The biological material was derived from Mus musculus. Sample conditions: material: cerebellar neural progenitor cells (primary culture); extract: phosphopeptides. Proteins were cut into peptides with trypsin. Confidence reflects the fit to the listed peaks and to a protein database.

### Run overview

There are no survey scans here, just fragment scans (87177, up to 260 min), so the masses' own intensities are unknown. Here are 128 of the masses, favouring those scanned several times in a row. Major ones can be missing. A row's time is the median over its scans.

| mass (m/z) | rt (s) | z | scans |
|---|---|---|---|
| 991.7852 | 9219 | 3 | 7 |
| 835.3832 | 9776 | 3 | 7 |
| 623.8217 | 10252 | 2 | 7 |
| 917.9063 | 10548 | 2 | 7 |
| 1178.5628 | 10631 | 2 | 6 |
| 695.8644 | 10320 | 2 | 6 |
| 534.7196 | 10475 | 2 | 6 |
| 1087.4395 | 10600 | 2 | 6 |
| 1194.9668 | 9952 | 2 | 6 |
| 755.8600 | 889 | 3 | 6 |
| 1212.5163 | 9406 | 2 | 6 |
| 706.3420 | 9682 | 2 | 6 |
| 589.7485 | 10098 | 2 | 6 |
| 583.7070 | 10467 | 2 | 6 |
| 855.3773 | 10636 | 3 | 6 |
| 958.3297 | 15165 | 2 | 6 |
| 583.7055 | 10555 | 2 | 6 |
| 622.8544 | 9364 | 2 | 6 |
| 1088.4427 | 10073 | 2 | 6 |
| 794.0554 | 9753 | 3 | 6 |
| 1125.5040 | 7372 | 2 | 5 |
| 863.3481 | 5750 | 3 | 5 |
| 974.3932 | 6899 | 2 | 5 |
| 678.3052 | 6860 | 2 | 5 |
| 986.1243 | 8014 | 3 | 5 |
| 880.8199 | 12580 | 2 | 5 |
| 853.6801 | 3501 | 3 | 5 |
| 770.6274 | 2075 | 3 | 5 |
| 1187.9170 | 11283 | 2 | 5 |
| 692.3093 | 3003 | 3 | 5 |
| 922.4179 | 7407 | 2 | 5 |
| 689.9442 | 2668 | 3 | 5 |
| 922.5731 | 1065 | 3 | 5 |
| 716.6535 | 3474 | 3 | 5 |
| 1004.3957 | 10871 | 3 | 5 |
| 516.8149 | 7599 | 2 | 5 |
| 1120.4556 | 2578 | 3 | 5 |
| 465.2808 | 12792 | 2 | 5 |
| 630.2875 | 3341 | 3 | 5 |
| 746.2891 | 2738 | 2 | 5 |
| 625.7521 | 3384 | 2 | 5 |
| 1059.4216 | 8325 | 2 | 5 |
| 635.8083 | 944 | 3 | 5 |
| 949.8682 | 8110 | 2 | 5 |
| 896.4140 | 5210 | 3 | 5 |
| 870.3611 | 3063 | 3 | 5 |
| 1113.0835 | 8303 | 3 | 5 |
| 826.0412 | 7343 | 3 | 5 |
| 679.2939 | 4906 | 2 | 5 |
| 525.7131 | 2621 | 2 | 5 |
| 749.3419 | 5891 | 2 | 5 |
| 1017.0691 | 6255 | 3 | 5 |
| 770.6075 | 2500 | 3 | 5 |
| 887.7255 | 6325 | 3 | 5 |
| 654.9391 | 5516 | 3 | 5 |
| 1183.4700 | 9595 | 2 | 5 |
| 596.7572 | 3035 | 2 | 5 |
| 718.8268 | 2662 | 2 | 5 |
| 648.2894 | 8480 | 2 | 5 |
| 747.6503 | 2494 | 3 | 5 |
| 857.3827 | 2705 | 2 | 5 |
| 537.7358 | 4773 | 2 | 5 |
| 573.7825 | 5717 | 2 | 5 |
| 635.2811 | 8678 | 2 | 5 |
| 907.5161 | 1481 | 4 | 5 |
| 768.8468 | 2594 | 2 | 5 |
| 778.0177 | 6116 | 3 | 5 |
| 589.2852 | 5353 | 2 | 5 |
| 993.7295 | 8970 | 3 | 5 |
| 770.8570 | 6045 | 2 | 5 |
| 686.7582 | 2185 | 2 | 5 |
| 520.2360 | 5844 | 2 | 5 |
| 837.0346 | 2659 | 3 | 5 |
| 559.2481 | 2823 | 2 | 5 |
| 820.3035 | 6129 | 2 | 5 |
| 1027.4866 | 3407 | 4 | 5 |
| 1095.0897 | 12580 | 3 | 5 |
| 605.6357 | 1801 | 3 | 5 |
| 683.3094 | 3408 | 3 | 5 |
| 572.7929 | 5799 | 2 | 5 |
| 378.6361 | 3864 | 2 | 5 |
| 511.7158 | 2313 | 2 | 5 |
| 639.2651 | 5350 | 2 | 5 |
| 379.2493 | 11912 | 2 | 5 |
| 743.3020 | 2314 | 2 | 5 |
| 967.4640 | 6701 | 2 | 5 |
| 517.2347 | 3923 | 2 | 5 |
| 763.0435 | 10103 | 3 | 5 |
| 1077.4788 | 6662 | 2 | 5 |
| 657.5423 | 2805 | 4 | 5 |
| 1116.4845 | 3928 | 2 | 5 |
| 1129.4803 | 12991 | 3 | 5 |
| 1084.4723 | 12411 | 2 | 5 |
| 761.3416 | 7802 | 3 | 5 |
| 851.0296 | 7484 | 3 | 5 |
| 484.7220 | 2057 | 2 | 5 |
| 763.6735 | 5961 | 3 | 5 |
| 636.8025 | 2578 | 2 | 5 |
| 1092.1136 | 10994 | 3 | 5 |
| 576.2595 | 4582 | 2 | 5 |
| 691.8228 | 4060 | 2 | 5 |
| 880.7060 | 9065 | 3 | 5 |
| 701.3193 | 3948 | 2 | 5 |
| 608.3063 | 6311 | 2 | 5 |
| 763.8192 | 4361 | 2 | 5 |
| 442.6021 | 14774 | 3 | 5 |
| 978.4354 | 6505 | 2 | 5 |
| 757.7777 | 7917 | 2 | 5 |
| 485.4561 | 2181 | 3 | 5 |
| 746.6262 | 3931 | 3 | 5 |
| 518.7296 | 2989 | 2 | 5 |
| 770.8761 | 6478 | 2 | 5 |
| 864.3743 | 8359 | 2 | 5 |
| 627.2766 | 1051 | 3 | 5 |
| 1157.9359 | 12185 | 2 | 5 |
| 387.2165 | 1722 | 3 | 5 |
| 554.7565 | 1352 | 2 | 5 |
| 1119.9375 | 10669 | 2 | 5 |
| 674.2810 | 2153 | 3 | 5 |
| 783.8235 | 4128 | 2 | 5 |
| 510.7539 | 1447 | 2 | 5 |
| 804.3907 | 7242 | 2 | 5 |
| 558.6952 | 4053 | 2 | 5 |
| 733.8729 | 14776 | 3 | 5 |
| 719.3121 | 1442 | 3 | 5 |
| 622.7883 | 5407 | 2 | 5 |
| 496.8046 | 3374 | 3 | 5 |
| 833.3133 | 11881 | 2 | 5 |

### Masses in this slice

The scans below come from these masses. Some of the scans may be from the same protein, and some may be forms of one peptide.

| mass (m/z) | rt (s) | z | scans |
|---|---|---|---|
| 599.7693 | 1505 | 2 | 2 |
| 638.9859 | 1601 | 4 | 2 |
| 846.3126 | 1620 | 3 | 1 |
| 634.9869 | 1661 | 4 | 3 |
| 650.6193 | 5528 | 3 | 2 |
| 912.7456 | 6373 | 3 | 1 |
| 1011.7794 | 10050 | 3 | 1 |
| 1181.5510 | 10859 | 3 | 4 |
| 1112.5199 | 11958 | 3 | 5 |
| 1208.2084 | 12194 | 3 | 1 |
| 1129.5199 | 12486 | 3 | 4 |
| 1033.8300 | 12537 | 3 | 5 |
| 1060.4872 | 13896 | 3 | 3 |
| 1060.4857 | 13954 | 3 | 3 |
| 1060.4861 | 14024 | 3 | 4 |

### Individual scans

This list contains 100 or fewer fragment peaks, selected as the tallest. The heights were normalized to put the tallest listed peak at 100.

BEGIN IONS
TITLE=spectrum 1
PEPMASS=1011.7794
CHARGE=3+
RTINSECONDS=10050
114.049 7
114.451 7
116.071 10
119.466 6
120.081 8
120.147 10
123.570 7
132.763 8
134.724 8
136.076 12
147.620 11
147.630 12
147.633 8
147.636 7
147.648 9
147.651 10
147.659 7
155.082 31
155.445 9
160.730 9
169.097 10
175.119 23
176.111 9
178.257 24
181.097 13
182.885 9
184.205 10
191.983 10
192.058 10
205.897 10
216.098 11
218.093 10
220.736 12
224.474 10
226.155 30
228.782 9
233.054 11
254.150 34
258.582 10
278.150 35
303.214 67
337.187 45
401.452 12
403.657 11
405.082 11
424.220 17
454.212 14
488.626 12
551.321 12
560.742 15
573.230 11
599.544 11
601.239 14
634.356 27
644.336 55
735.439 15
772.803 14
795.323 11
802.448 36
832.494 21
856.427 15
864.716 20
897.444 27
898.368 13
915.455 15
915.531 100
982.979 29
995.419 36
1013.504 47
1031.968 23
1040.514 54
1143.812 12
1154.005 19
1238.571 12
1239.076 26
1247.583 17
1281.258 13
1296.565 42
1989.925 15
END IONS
Peak assignments: b2+ 155.08; y1+ 175.12; a3+ 226.16; b3+ 254.15; y2+ 303.21; b4-H2O+ 337.19; b5-H2O+ 424.22; PPMQ internal 454.21; y5+ 644.34; y8-H3PO4+ 897.44; y7+ 898.37; y18-H3PO4++ 982.98; y8+ 995.42; y18++ 1031.97; y20++ 1154.01; y23-H3PO4++ 1247.58
First choice: PGVTSPTSDEPPMQASQSQLPSS(ph)PEDKR (0.80); PGVTSPTSDEPPMQASQSQLPS(ph)SPEDKR (0.10)
These differ only in where the modification sits.
Source protein: Eukaryotic translation initiation factor 4E-binding protein 1 (Eif4ebp1, Q60876)

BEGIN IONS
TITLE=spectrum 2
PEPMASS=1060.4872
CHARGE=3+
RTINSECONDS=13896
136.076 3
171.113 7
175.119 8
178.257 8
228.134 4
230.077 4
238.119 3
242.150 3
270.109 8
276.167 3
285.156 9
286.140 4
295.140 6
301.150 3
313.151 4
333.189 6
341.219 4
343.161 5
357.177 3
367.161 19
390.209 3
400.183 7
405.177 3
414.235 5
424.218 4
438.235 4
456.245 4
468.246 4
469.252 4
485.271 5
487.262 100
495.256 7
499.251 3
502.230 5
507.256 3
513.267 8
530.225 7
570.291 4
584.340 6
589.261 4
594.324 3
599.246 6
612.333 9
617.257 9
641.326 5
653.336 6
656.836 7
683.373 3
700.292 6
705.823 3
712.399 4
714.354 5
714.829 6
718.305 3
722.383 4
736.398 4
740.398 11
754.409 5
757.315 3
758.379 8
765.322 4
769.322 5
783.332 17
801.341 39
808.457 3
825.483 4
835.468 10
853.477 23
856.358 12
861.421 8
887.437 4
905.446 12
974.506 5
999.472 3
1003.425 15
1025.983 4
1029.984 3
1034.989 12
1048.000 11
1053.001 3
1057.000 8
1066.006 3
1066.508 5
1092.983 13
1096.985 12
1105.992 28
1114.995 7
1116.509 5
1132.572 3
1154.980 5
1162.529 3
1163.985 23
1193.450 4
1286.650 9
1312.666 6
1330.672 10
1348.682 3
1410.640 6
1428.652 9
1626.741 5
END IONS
Peak assignments: Y immonium 136.08; b2+ 171.11; y1+ 175.12; VQ internal 228.13; GDG internal 230.08; QL internal 242.15; PGD internal 270.11; y2+ 276.17; GVQ internal 285.16; LGD internal 286.14; PGGT internal 313.15; y3+ 333.19; b4+ 341.22; LGDG internal 343.16; ALGD internal 357.18; PPGD internal 367.16; y4+ 390.21; DGVQ internal 400.18; b5-H2O+ 438.24; b5+ 456.25; y5-H2O+ 469.25; a6+ 485.27; y5+ 487.26; b6-H2O+ 495.26; b6+ 513.27; PPGDY internal 530.23; a7+ 584.34; b7-H2O+ 594.32; b7+ 612.33; PPGDYS internal 617.26; y14-H2O++ 705.82; a8+ 712.40; y14++ 714.83; b8-H2O+ 722.38; b8+ 740.40; y8-H3PO4+ 758.38; y7+ 769.32; a9+ 825.48; b9-H2O+ 835.47; b9+ 853.48; y8+ 856.36; y9-H3PO4+ 905.45; y9+ 1003.43; y22-H3PO4++ 1115.00; y10+ 1116.51; y22-H2O++ 1154.98; y22++ 1163.99; y14-H3PO4+ 1330.67; y14-H2O+ 1410.64; y14+ 1428.65
First choice: VALGDGVQLPPGDYSTT(ph)PGGTLFSTT(ph)PGGTR (0.45); VALGDGVQLPPGDYS(ph)TTPGGTLFSTT(ph)PGGTR (0.25); VALGDGVQLPPGDYST(ph)TPGGTLFSTT(ph)PGGTR (0.10); VALGDGVQLPPGDY(ph)STTPGGTLFSTT(ph)PGGTR (0.05)
These differ only in where the modification sits.
Source protein: Eukaryotic translation initiation factor 4E-binding protein 1 (Eif4ebp1, Q60876)

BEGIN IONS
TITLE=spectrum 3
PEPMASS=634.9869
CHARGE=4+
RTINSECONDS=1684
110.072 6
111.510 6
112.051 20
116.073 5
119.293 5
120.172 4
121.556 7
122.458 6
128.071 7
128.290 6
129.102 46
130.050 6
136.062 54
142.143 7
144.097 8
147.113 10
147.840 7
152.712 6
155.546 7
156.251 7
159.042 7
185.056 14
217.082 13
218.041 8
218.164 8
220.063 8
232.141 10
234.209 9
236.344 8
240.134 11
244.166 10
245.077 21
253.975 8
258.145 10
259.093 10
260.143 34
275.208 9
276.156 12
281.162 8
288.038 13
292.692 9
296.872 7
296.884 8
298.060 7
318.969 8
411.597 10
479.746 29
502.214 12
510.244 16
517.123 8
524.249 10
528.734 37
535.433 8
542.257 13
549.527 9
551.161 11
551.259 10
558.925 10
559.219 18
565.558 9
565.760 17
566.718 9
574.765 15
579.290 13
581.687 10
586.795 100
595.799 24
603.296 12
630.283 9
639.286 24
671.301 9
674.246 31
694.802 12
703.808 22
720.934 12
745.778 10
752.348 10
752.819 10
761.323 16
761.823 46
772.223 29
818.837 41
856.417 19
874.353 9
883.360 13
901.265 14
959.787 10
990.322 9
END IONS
Peak assignments: H immonium 110.07; y1-H2O+ 129.10; y1+ 147.11; y2-H2O+ 258.15; b2+ 260.14; y2+ 276.16; y8++ 510.24; y4-H2O+ 524.25; y4+ 542.26; b5-H3PO4+ 559.22; y9-H2O++ 565.76; y9++ 574.77; y10-H2O++ 630.28; y10++ 639.29; y5+ 671.30; b6-H3PO4+ 674.25; y11-H2O++ 694.80; y11++ 703.81; y12++ 761.32; b6+ 772.22; y13++ 818.84; y7+ 856.42; y14-H2O++ 874.35; y14++ 883.36; b7+ 901.27
First choice: KMS(ph)DDDEDDEEEYGKEEHEK (0.99)
Source protein: Transcription elongation factor SPT6 (Supt6h, Q62383)

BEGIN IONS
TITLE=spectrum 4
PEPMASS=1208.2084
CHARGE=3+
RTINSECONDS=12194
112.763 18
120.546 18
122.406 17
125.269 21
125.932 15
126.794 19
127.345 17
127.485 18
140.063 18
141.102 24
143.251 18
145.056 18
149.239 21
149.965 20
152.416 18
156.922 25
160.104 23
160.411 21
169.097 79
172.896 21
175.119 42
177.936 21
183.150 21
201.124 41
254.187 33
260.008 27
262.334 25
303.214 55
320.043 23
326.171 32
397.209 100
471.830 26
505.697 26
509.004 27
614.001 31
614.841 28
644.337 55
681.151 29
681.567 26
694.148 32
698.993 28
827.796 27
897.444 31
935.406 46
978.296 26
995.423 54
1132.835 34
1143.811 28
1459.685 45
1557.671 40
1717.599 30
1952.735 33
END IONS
Peak assignments: y1+ 175.12; a2+ 201.12; y2+ 303.21; b3+ 326.17; b4+ 397.21; y5+ 644.34; y8-H3PO4+ 897.44; y8+ 995.42
First choice: DLPAIPGVTS(ph)PTSDEPPMQASQSQLPSS(ph)PEDKR (0.20); DLPAIPGVTSPTSDEPPMQASQS(ph)QLPSS(ph)PEDKR (0.10); DLPAIPGVTSPTSDEPPMQAS(ph)QSQLPSS(ph)PEDKR (0.10); something else (0.60)
These differ only in where the modification sits.
Source protein: Eukaryotic translation initiation factor 4E-binding protein 1 (Eif4ebp1, Q60876), if the peptide is right

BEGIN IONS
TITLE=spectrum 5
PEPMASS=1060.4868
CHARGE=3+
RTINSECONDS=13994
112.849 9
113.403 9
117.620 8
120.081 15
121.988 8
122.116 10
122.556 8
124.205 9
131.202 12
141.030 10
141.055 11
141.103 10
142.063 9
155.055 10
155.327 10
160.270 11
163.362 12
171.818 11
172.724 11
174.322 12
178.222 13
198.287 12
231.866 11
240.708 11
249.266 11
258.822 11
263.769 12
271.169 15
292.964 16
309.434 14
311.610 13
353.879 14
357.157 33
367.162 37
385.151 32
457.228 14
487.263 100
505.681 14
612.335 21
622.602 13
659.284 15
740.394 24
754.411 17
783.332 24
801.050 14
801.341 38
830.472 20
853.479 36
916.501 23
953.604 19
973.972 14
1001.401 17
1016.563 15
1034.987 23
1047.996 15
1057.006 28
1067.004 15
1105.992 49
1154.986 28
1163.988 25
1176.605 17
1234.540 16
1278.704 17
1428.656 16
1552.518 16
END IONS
Peak assignments: F immonium 120.08; PPGD internal 367.16; y5+ 487.26; b7+ 612.34; b8+ 740.39; b9+ 853.48; y22-H2O++ 1154.99; y22++ 1163.99; y12-H3PO4+ 1176.61; y14+ 1428.66
First choice: VALGDGVQLPPGDYSTT(ph)PGGTLFS(ph)TTPGGTR (0.20); VALGDGVQLPPGDYSTT(ph)PGGT(ph)LFSTTPGGTR (0.05); VALGDGVQLPPGDYSTT(ph)PGGTLFSTT(ph)PGGTR (0.05); VALGDGVQLPPGDYS(ph)TTPGGTLFS(ph)TTPGGTR (0.05); something else (0.65)
These differ only in where the modification sits.
Source protein: Eukaryotic translation initiation factor 4E-binding protein 1 (Eif4ebp1, Q60876), if the peptide is right

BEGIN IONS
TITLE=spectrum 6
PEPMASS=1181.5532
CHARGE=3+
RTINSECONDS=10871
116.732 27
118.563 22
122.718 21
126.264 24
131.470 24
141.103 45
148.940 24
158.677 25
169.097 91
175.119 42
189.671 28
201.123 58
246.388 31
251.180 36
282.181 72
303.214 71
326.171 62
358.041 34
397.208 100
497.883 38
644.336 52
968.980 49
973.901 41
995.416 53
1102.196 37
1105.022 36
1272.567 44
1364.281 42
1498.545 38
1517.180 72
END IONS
Peak assignments: PA-CO internal 141.10; PA internal 169.10; y1+ 175.12; a2+ 201.12; LPA internal 282.18; y2+ 303.21; b3+ 326.17; b4+ 397.21; y5+ 644.34; y8+ 995.42; y20-H3PO4++ 1105.02; y28++ 1517.18
First choice: DLPAIPGVTSPTSDEPPMQASQSQLPSS(ph)PEDKR (0.80); DLPAIPGVTSPTSDEPPMQASQSQLPS(ph)SPEDKR (0.10)
These differ only in where the modification sits.
Source protein: Eukaryotic translation initiation factor 4E-binding protein 1 (Eif4ebp1, Q60876)

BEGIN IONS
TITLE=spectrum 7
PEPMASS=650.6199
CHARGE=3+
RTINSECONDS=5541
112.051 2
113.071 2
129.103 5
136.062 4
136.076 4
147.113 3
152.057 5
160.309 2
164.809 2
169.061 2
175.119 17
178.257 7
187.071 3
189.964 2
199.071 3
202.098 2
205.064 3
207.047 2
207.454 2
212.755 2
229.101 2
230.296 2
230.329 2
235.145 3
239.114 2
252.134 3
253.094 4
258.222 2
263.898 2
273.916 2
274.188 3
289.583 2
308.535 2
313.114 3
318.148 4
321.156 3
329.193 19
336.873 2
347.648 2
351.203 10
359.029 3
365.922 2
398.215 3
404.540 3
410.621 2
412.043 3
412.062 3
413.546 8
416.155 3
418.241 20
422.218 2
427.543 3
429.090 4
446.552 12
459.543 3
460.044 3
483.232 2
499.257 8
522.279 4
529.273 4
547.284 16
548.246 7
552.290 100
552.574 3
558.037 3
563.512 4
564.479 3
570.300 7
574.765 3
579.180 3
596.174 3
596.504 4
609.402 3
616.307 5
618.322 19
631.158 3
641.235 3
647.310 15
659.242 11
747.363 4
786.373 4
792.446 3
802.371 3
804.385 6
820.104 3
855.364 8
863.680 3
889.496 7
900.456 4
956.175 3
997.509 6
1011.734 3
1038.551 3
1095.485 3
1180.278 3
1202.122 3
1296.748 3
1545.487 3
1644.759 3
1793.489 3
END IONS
Peak assignments: Y immonium 136.08; y1+ 175.12; b2+ 253.09; b3+ 416.16; y8-H3PO4++ 422.22; y10-H3PO4++ 499.26; y10++ 548.25; b5-H2O+ 641.24; y6+ 647.31; b5+ 659.24; b7+ 855.36; y9-H3PO4+ 900.46; y10-H3PO4+ 997.51; y10+ 1095.49
First choice: DHYQDPVPGIT(ph)PSSSNR (0.99)
Source protein: Transcription elongation factor SPT6 (Supt6h, Q62383)

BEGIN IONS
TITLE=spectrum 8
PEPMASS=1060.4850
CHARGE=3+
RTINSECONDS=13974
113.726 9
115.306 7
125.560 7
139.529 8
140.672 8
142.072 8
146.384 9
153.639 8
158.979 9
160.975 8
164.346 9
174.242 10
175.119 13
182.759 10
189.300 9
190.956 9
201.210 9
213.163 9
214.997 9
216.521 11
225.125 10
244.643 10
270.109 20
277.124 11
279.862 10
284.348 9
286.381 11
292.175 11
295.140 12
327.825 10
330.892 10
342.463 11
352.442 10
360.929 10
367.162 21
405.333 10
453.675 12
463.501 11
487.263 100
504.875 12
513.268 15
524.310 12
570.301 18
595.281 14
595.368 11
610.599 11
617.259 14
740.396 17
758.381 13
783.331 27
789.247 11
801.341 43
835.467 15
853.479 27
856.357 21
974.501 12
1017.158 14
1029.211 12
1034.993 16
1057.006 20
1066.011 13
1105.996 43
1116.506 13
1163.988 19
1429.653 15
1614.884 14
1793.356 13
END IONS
Peak assignments: y1+ 175.12; PGD internal 270.11; PPGD internal 367.16; y5+ 487.26; b6+ 513.27; y6-H3PO4+ 570.30; PPGDYS internal 617.26; b8+ 740.40; y8-H3PO4+ 758.38; b9-H2O+ 835.47; b9+ 853.48; y8+ 856.36; y10+ 1116.51; y22++ 1163.99
First choice: VALGDGVQLPPGDYSTT(ph)PGGTLFSTT(ph)PGGTR (0.50); VALGDGVQLPPGDYST(ph)TPGGTLFSTT(ph)PGGTR (0.10); VALGDGVQLPPGDYSTTPGGT(ph)LFSTT(ph)PGGTR (0.10); VALGDGVQLPPGDYS(ph)TTPGGTLFSTT(ph)PGGTR (0.10); something else (0.20)
These differ only in where the modification sits.
Source protein: Eukaryotic translation initiation factor 4E-binding protein 1 (Eif4ebp1, Q60876), if the peptide is right

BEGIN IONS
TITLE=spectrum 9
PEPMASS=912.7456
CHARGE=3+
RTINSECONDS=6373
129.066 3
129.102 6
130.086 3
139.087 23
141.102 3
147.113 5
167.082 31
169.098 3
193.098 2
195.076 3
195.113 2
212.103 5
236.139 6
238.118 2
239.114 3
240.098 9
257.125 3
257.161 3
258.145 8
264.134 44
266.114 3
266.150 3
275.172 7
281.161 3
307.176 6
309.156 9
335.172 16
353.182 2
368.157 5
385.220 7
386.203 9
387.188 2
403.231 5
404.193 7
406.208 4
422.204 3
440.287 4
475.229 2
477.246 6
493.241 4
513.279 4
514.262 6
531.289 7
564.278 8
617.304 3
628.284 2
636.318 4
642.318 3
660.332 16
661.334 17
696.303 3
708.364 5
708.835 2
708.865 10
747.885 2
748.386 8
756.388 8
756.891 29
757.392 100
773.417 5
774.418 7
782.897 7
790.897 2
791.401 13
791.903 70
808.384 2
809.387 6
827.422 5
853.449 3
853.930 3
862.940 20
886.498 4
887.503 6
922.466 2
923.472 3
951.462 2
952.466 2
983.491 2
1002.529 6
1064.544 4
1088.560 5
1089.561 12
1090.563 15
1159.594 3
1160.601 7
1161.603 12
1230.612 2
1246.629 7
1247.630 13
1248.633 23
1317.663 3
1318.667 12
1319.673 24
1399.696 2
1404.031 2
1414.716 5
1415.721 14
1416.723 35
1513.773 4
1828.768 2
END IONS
Peak assignments: y1-H2O+ 129.10; y1-NH3+ 130.09; y1+ 147.11; b2-H2O+ 239.11; b2-NH3+ 240.10; b2+ 257.13; y2-H2O+ 257.16; y2-NH3+ 258.15; y2+ 275.17; b3+ 404.19; b8-H3PO4++ 475.23; b11++ 696.30; b13++ 809.39
First choice: QQFT(ph)HLPDSEKLIADY(ph)AC(cam)ALQK (0.75); QQFTHLPDS(ph)EKLIADY(ph)AC(cam)ALQK (0.10); something else (0.15)
These differ only in where the modification sits.
Source protein: Protein Aster-C (Gramd1c, Q8CI52)

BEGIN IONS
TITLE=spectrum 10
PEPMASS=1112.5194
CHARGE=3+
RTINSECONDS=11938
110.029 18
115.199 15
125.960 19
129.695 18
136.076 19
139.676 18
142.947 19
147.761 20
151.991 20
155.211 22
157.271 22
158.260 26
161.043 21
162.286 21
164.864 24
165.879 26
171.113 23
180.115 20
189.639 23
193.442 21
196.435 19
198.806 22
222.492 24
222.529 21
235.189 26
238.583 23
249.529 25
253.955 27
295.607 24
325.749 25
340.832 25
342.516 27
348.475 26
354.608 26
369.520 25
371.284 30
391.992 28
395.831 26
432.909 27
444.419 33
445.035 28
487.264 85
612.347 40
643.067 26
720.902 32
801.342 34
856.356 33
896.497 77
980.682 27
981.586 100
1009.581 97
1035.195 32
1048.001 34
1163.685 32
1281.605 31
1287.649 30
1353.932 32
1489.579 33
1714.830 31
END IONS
Peak assignments: Y immonium 136.08; y5+ 487.26; b6+ 612.35; y8+ 856.36; b9+ 896.50; a10+ 981.59; b10+ 1009.58
First choice: RVALGDGVQLPPGDYSTT(ph)PGGTLFSTT(ph)PGGTR (0.10); RVALGDGVQLPPGDYSTTPGGT(ph)LFSTT(ph)PGGTR (0.10); RVALGDGVQLPPGDYSTT(ph)PGGTLFS(ph)TTPGGTR (0.05); something else (0.75)
These differ only in where the modification sits.
Source protein: Eukaryotic translation initiation factor 4E-binding protein 1 (Eif4ebp1, Q60876), if the peptide is right

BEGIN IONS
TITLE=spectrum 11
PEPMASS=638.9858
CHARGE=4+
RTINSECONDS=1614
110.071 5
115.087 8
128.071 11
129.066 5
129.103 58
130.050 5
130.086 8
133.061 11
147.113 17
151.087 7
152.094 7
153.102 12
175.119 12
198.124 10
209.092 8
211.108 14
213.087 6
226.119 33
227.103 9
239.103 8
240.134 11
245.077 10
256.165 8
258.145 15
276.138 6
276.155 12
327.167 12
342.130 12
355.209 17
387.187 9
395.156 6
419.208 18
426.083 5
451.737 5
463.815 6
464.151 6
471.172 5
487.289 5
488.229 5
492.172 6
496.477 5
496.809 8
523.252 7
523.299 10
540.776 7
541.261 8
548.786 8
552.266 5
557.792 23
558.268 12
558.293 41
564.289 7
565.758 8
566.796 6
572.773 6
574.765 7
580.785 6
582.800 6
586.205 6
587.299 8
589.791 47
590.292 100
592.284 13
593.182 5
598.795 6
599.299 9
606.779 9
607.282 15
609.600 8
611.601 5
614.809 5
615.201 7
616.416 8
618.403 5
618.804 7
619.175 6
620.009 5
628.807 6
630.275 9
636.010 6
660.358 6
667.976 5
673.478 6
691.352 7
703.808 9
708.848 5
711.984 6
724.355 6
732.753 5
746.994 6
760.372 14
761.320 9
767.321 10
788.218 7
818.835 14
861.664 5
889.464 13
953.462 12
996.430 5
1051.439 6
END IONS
Compared with scan 3, the neutral mass is about 16.00 Da heavier. Recurring here: that scan's y1+, y2+, y9++, y11++, y12++ and y13++. Shifted by that mass: scan 3's b2+ to 276.14, b6+ to 788.22.
Peak assignments: H immonium 110.07; y1-H2O+ 129.10; y1-NH3+ 130.09; y1+ 147.11; y2-H2O+ 258.15; b2+ 276.14; y2+ 276.16; y9-H2O++ 565.76; y9++ 574.77; y10-H2O++ 630.28; y11++ 703.81; y12++ 761.32; b6+ 788.22; y13++ 818.84
First choice: KM(ox)S(ph)DDDEDDEEEYGKEEHEK (0.90)
Source protein: Transcription elongation factor SPT6 (Supt6h, Q62383)

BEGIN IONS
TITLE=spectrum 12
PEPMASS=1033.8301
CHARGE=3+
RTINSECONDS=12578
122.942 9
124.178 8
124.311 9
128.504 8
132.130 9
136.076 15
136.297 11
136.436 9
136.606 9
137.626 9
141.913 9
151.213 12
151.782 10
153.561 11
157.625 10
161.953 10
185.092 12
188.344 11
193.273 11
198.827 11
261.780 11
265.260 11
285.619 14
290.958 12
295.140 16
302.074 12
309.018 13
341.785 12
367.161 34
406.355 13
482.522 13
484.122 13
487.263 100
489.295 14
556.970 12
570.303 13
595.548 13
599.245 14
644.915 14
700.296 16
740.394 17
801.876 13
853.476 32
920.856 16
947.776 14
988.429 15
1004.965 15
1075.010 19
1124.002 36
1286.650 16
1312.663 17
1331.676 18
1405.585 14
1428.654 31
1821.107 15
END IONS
Peak assignments: Y immonium 136.08; PPGD internal 367.16; y5+ 487.26; y6-H3PO4+ 570.30; b8+ 740.39; b9+ 853.48; y22-H3PO4++ 1075.01; y22++ 1124.00; y14+ 1428.65
First choice: VALGDGVQLPPGDYSTTPGGTLFSTT(ph)PGGTR (0.45); VALGDGVQLPPGDYSTTPGGTLFS(ph)TTPGGTR (0.10); something else (0.45)
These differ only in where the modification sits.
Source protein: Eukaryotic translation initiation factor 4E-binding protein 1 (Eif4ebp1, Q60876), if the peptide is right

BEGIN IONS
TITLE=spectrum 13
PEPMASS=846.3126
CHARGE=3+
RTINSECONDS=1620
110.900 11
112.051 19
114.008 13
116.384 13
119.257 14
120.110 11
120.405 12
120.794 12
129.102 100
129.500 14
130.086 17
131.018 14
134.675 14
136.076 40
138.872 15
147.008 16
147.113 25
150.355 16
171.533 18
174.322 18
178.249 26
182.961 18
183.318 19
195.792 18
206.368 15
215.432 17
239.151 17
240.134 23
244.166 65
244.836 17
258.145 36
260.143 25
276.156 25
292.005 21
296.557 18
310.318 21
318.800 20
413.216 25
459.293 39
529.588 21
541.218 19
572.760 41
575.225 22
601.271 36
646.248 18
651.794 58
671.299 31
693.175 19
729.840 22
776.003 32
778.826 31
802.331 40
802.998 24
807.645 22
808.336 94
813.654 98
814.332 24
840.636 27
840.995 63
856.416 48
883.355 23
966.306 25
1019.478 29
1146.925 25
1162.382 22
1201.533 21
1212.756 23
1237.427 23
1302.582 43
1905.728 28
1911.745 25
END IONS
Same neutral mass as scan 3, at another charge. The peaks in common include that scan's b2+, y1+, y2+, y5+, y7+ and y14++.
Peak assignments: y1-H2O+ 129.10; y1-NH3+ 130.09; Y immonium 136.08; y1+ 147.11; y2-H2O+ 258.15; b2+ 260.14; y2+ 276.16; y3+ 413.22; y5+ 671.30; precursor-H3PO4+++ 813.65; precursor-NH3+++ 840.64; y7+ 856.42; y14++ 883.36; y8+ 1019.48; b19-H3PO4++ 1146.93; b10-H3PO4+ 1162.38
First choice: KMS(ph)DDDEDDEEEYGKEEHEK (0.90)
Source protein: Transcription elongation factor SPT6 (Supt6h, Q62383)

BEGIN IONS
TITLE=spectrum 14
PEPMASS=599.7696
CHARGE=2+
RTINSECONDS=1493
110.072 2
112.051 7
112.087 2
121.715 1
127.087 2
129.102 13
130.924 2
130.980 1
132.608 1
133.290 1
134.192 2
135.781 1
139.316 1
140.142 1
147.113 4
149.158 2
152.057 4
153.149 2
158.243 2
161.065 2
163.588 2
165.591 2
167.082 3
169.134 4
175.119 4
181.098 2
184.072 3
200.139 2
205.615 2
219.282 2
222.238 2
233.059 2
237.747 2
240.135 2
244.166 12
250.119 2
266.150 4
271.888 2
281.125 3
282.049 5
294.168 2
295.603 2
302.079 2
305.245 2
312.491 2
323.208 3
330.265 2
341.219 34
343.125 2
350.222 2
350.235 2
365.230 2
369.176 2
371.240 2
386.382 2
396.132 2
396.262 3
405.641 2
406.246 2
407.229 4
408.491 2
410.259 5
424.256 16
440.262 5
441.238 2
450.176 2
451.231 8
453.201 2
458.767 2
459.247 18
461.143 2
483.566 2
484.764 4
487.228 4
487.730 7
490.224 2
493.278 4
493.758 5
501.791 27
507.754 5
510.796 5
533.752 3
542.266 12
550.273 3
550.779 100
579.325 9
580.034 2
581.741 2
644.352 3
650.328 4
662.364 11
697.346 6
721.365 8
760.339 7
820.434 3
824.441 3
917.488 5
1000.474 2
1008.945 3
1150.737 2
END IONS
Peak assignments: y1-H2O+ 129.10; y1+ 147.11; b2-H3PO4+ 184.07; AK internal 200.14; y2+ 244.17; b3-H3PO4+ 281.13; b2+ 282.05; y3-H2O+ 323.21; y3+ 341.22; PVAK internal 396.26; y8-H3PO4++ 410.26; y4-H3PO4+ 424.26; b5-H3PO4+ 451.23; y8++ 459.25; b4-NH3+ 461.14; y9-H3PO4++ 493.76; precursor-H3PO4++ 550.78; b6-H3PO4+ 579.33; y5+ 650.33; y6+ 721.37; b7-H3PO4+ 760.34; y7+ 820.43; y8+ 917.49
First choice: NS(ph)PVAKT(ph)PPK (0.99)
Source protein: Eukaryotic translation initiation factor 4E-binding protein 1 (Eif4ebp1, Q60876)

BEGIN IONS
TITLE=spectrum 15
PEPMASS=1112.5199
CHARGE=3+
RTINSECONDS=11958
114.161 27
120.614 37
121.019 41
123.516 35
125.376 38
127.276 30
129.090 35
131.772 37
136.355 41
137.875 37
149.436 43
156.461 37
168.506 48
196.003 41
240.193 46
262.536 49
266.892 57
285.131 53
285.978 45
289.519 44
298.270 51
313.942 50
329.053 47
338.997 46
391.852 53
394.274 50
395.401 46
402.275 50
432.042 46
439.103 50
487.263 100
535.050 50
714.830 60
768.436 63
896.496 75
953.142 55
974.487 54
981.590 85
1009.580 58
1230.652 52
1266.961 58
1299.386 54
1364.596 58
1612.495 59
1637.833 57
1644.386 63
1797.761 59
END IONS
Peak assignments: y5+ 487.26; b8+ 768.44; b9+ 896.50; a10+ 981.59; b10+ 1009.58; y17+ 1797.76
First choice: RVALGDGVQLPPGDYSTTPGGTLFS(ph)TT(ph)PGGTR (0.05); RVALGDGVQLPPGDYSTT(ph)PGGTLFS(ph)TTPGGTR (0.05); RVALGDGVQLPPGDYS(ph)TTPGGTLFS(ph)TTPGGTR (0.05); RVALGDGVQLPPGDY(ph)STTPGGTLFS(ph)TTPGGTR (0.05); something else (0.80)
These differ only in where the modification sits.
Source protein: Eukaryotic translation initiation factor 4E-binding protein 1 (Eif4ebp1, Q60876), if the peptide is right

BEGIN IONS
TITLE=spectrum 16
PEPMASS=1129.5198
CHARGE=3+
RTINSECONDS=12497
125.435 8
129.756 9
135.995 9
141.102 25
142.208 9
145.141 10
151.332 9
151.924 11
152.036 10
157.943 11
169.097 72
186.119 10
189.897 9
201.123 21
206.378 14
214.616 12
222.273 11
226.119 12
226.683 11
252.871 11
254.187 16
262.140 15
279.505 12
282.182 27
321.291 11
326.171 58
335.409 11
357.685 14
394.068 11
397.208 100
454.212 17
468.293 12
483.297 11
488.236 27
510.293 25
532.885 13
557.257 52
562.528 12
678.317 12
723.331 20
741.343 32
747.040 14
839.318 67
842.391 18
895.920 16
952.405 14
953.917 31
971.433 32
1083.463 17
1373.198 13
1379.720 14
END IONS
Peak assignments: PA-CO internal 141.10; PA internal 169.10; a2+ 201.12; y2+ 262.14; LPA internal 282.18; b3+ 326.17; b4+ 397.21; PPMQ internal 454.21; y4+ 488.24; b5+ 510.29; y5-H3PO4+ 557.26; y7-H3PO4+ 741.34; y7+ 839.32; y8+ 952.41; y17++ 953.92
First choice: DLPAIPGVTSPTSDEPPMQASQSQLPSS(ph)PEDK (0.85); something else (0.15)
Source protein: Eukaryotic translation initiation factor 4E-binding protein 1 (Eif4ebp1, Q60876)

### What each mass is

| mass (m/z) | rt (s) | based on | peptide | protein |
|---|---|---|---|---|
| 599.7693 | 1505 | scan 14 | NS(ph)PVAKT(ph)PPK | Eif4ebp1 |
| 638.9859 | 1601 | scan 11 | KM(ox)S(ph)DDDEDDEEEYGKEEHEK | Supt6h |
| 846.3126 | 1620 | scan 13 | KMS(ph)DDDEDDEEEYGKEEHEK | Supt6h |
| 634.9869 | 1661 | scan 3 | KMS(ph)DDDEDDEEEYGKEEHEK | Supt6h |
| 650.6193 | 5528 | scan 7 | DHYQDPVPGIT(ph)PSSSNR | Supt6h |
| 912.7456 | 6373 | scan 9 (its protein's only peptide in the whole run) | QQFT(ph)HLPDSEKLIADY(ph)AC(cam)ALQK (site uncertain) | Gramd1c (rests on one peptide) |
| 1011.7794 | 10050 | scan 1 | PGVTSPTSDEPPMQASQSQLPSS(ph)PEDKR (site uncertain) | Eif4ebp1 |
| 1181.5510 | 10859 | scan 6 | DLPAIPGVTSPTSDEPPMQASQSQLPSS(ph)PEDKR (site uncertain) | Eif4ebp1 |
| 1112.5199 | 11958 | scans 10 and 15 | RVALGDGVQLPPGDYSTT(ph)PGGTLFSTT(ph)PGGTR (only a guess) | Eif4ebp1, if the peptide is right |
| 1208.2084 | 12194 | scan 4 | DLPAIPGVTS(ph)PTSDEPPMQASQSQLPSS(ph)PEDKR (only a guess) | Eif4ebp1, if the peptide is right |
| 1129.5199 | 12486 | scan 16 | DLPAIPGVTSPTSDEPPMQASQSQLPSS(ph)PEDK | Eif4ebp1 |
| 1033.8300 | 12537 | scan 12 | VALGDGVQLPPGDYSTTPGGTLFSTT(ph)PGGTR (only a guess) | Eif4ebp1, if the peptide is right |
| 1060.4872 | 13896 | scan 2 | VALGDGVQLPPGDYSTT(ph)PGGTLFSTT(ph)PGGTR (site uncertain) | Eif4ebp1 |
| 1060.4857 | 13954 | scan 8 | VALGDGVQLPPGDYSTT(ph)PGGTLFSTT(ph)PGGTR (only a guess) | Eif4ebp1, if the peptide is right |
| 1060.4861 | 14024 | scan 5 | VALGDGVQLPPGDYSTT(ph)PGGTLFS(ph)TTPGGTR (only a guess) | Eif4ebp1, if the peptide is right |

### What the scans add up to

- Scans 1, 2, 6, 14 and 16: 5 peptides of Eukaryotic translation initiation factor 4E-binding protein 1 (Eif4ebp1, Q60876). These scans cover residues 20-50 and 63-105 of its 117 residues. Scans 4, 5, 8, 10, 12 and 15 may belong here too.
- Scans 3, 7, 11 and 13: 2 peptides of Transcription elongation factor SPT6 (Supt6h, Q62383). These scans cover residues 123-142 and 1513-1529 of its 1726 residues.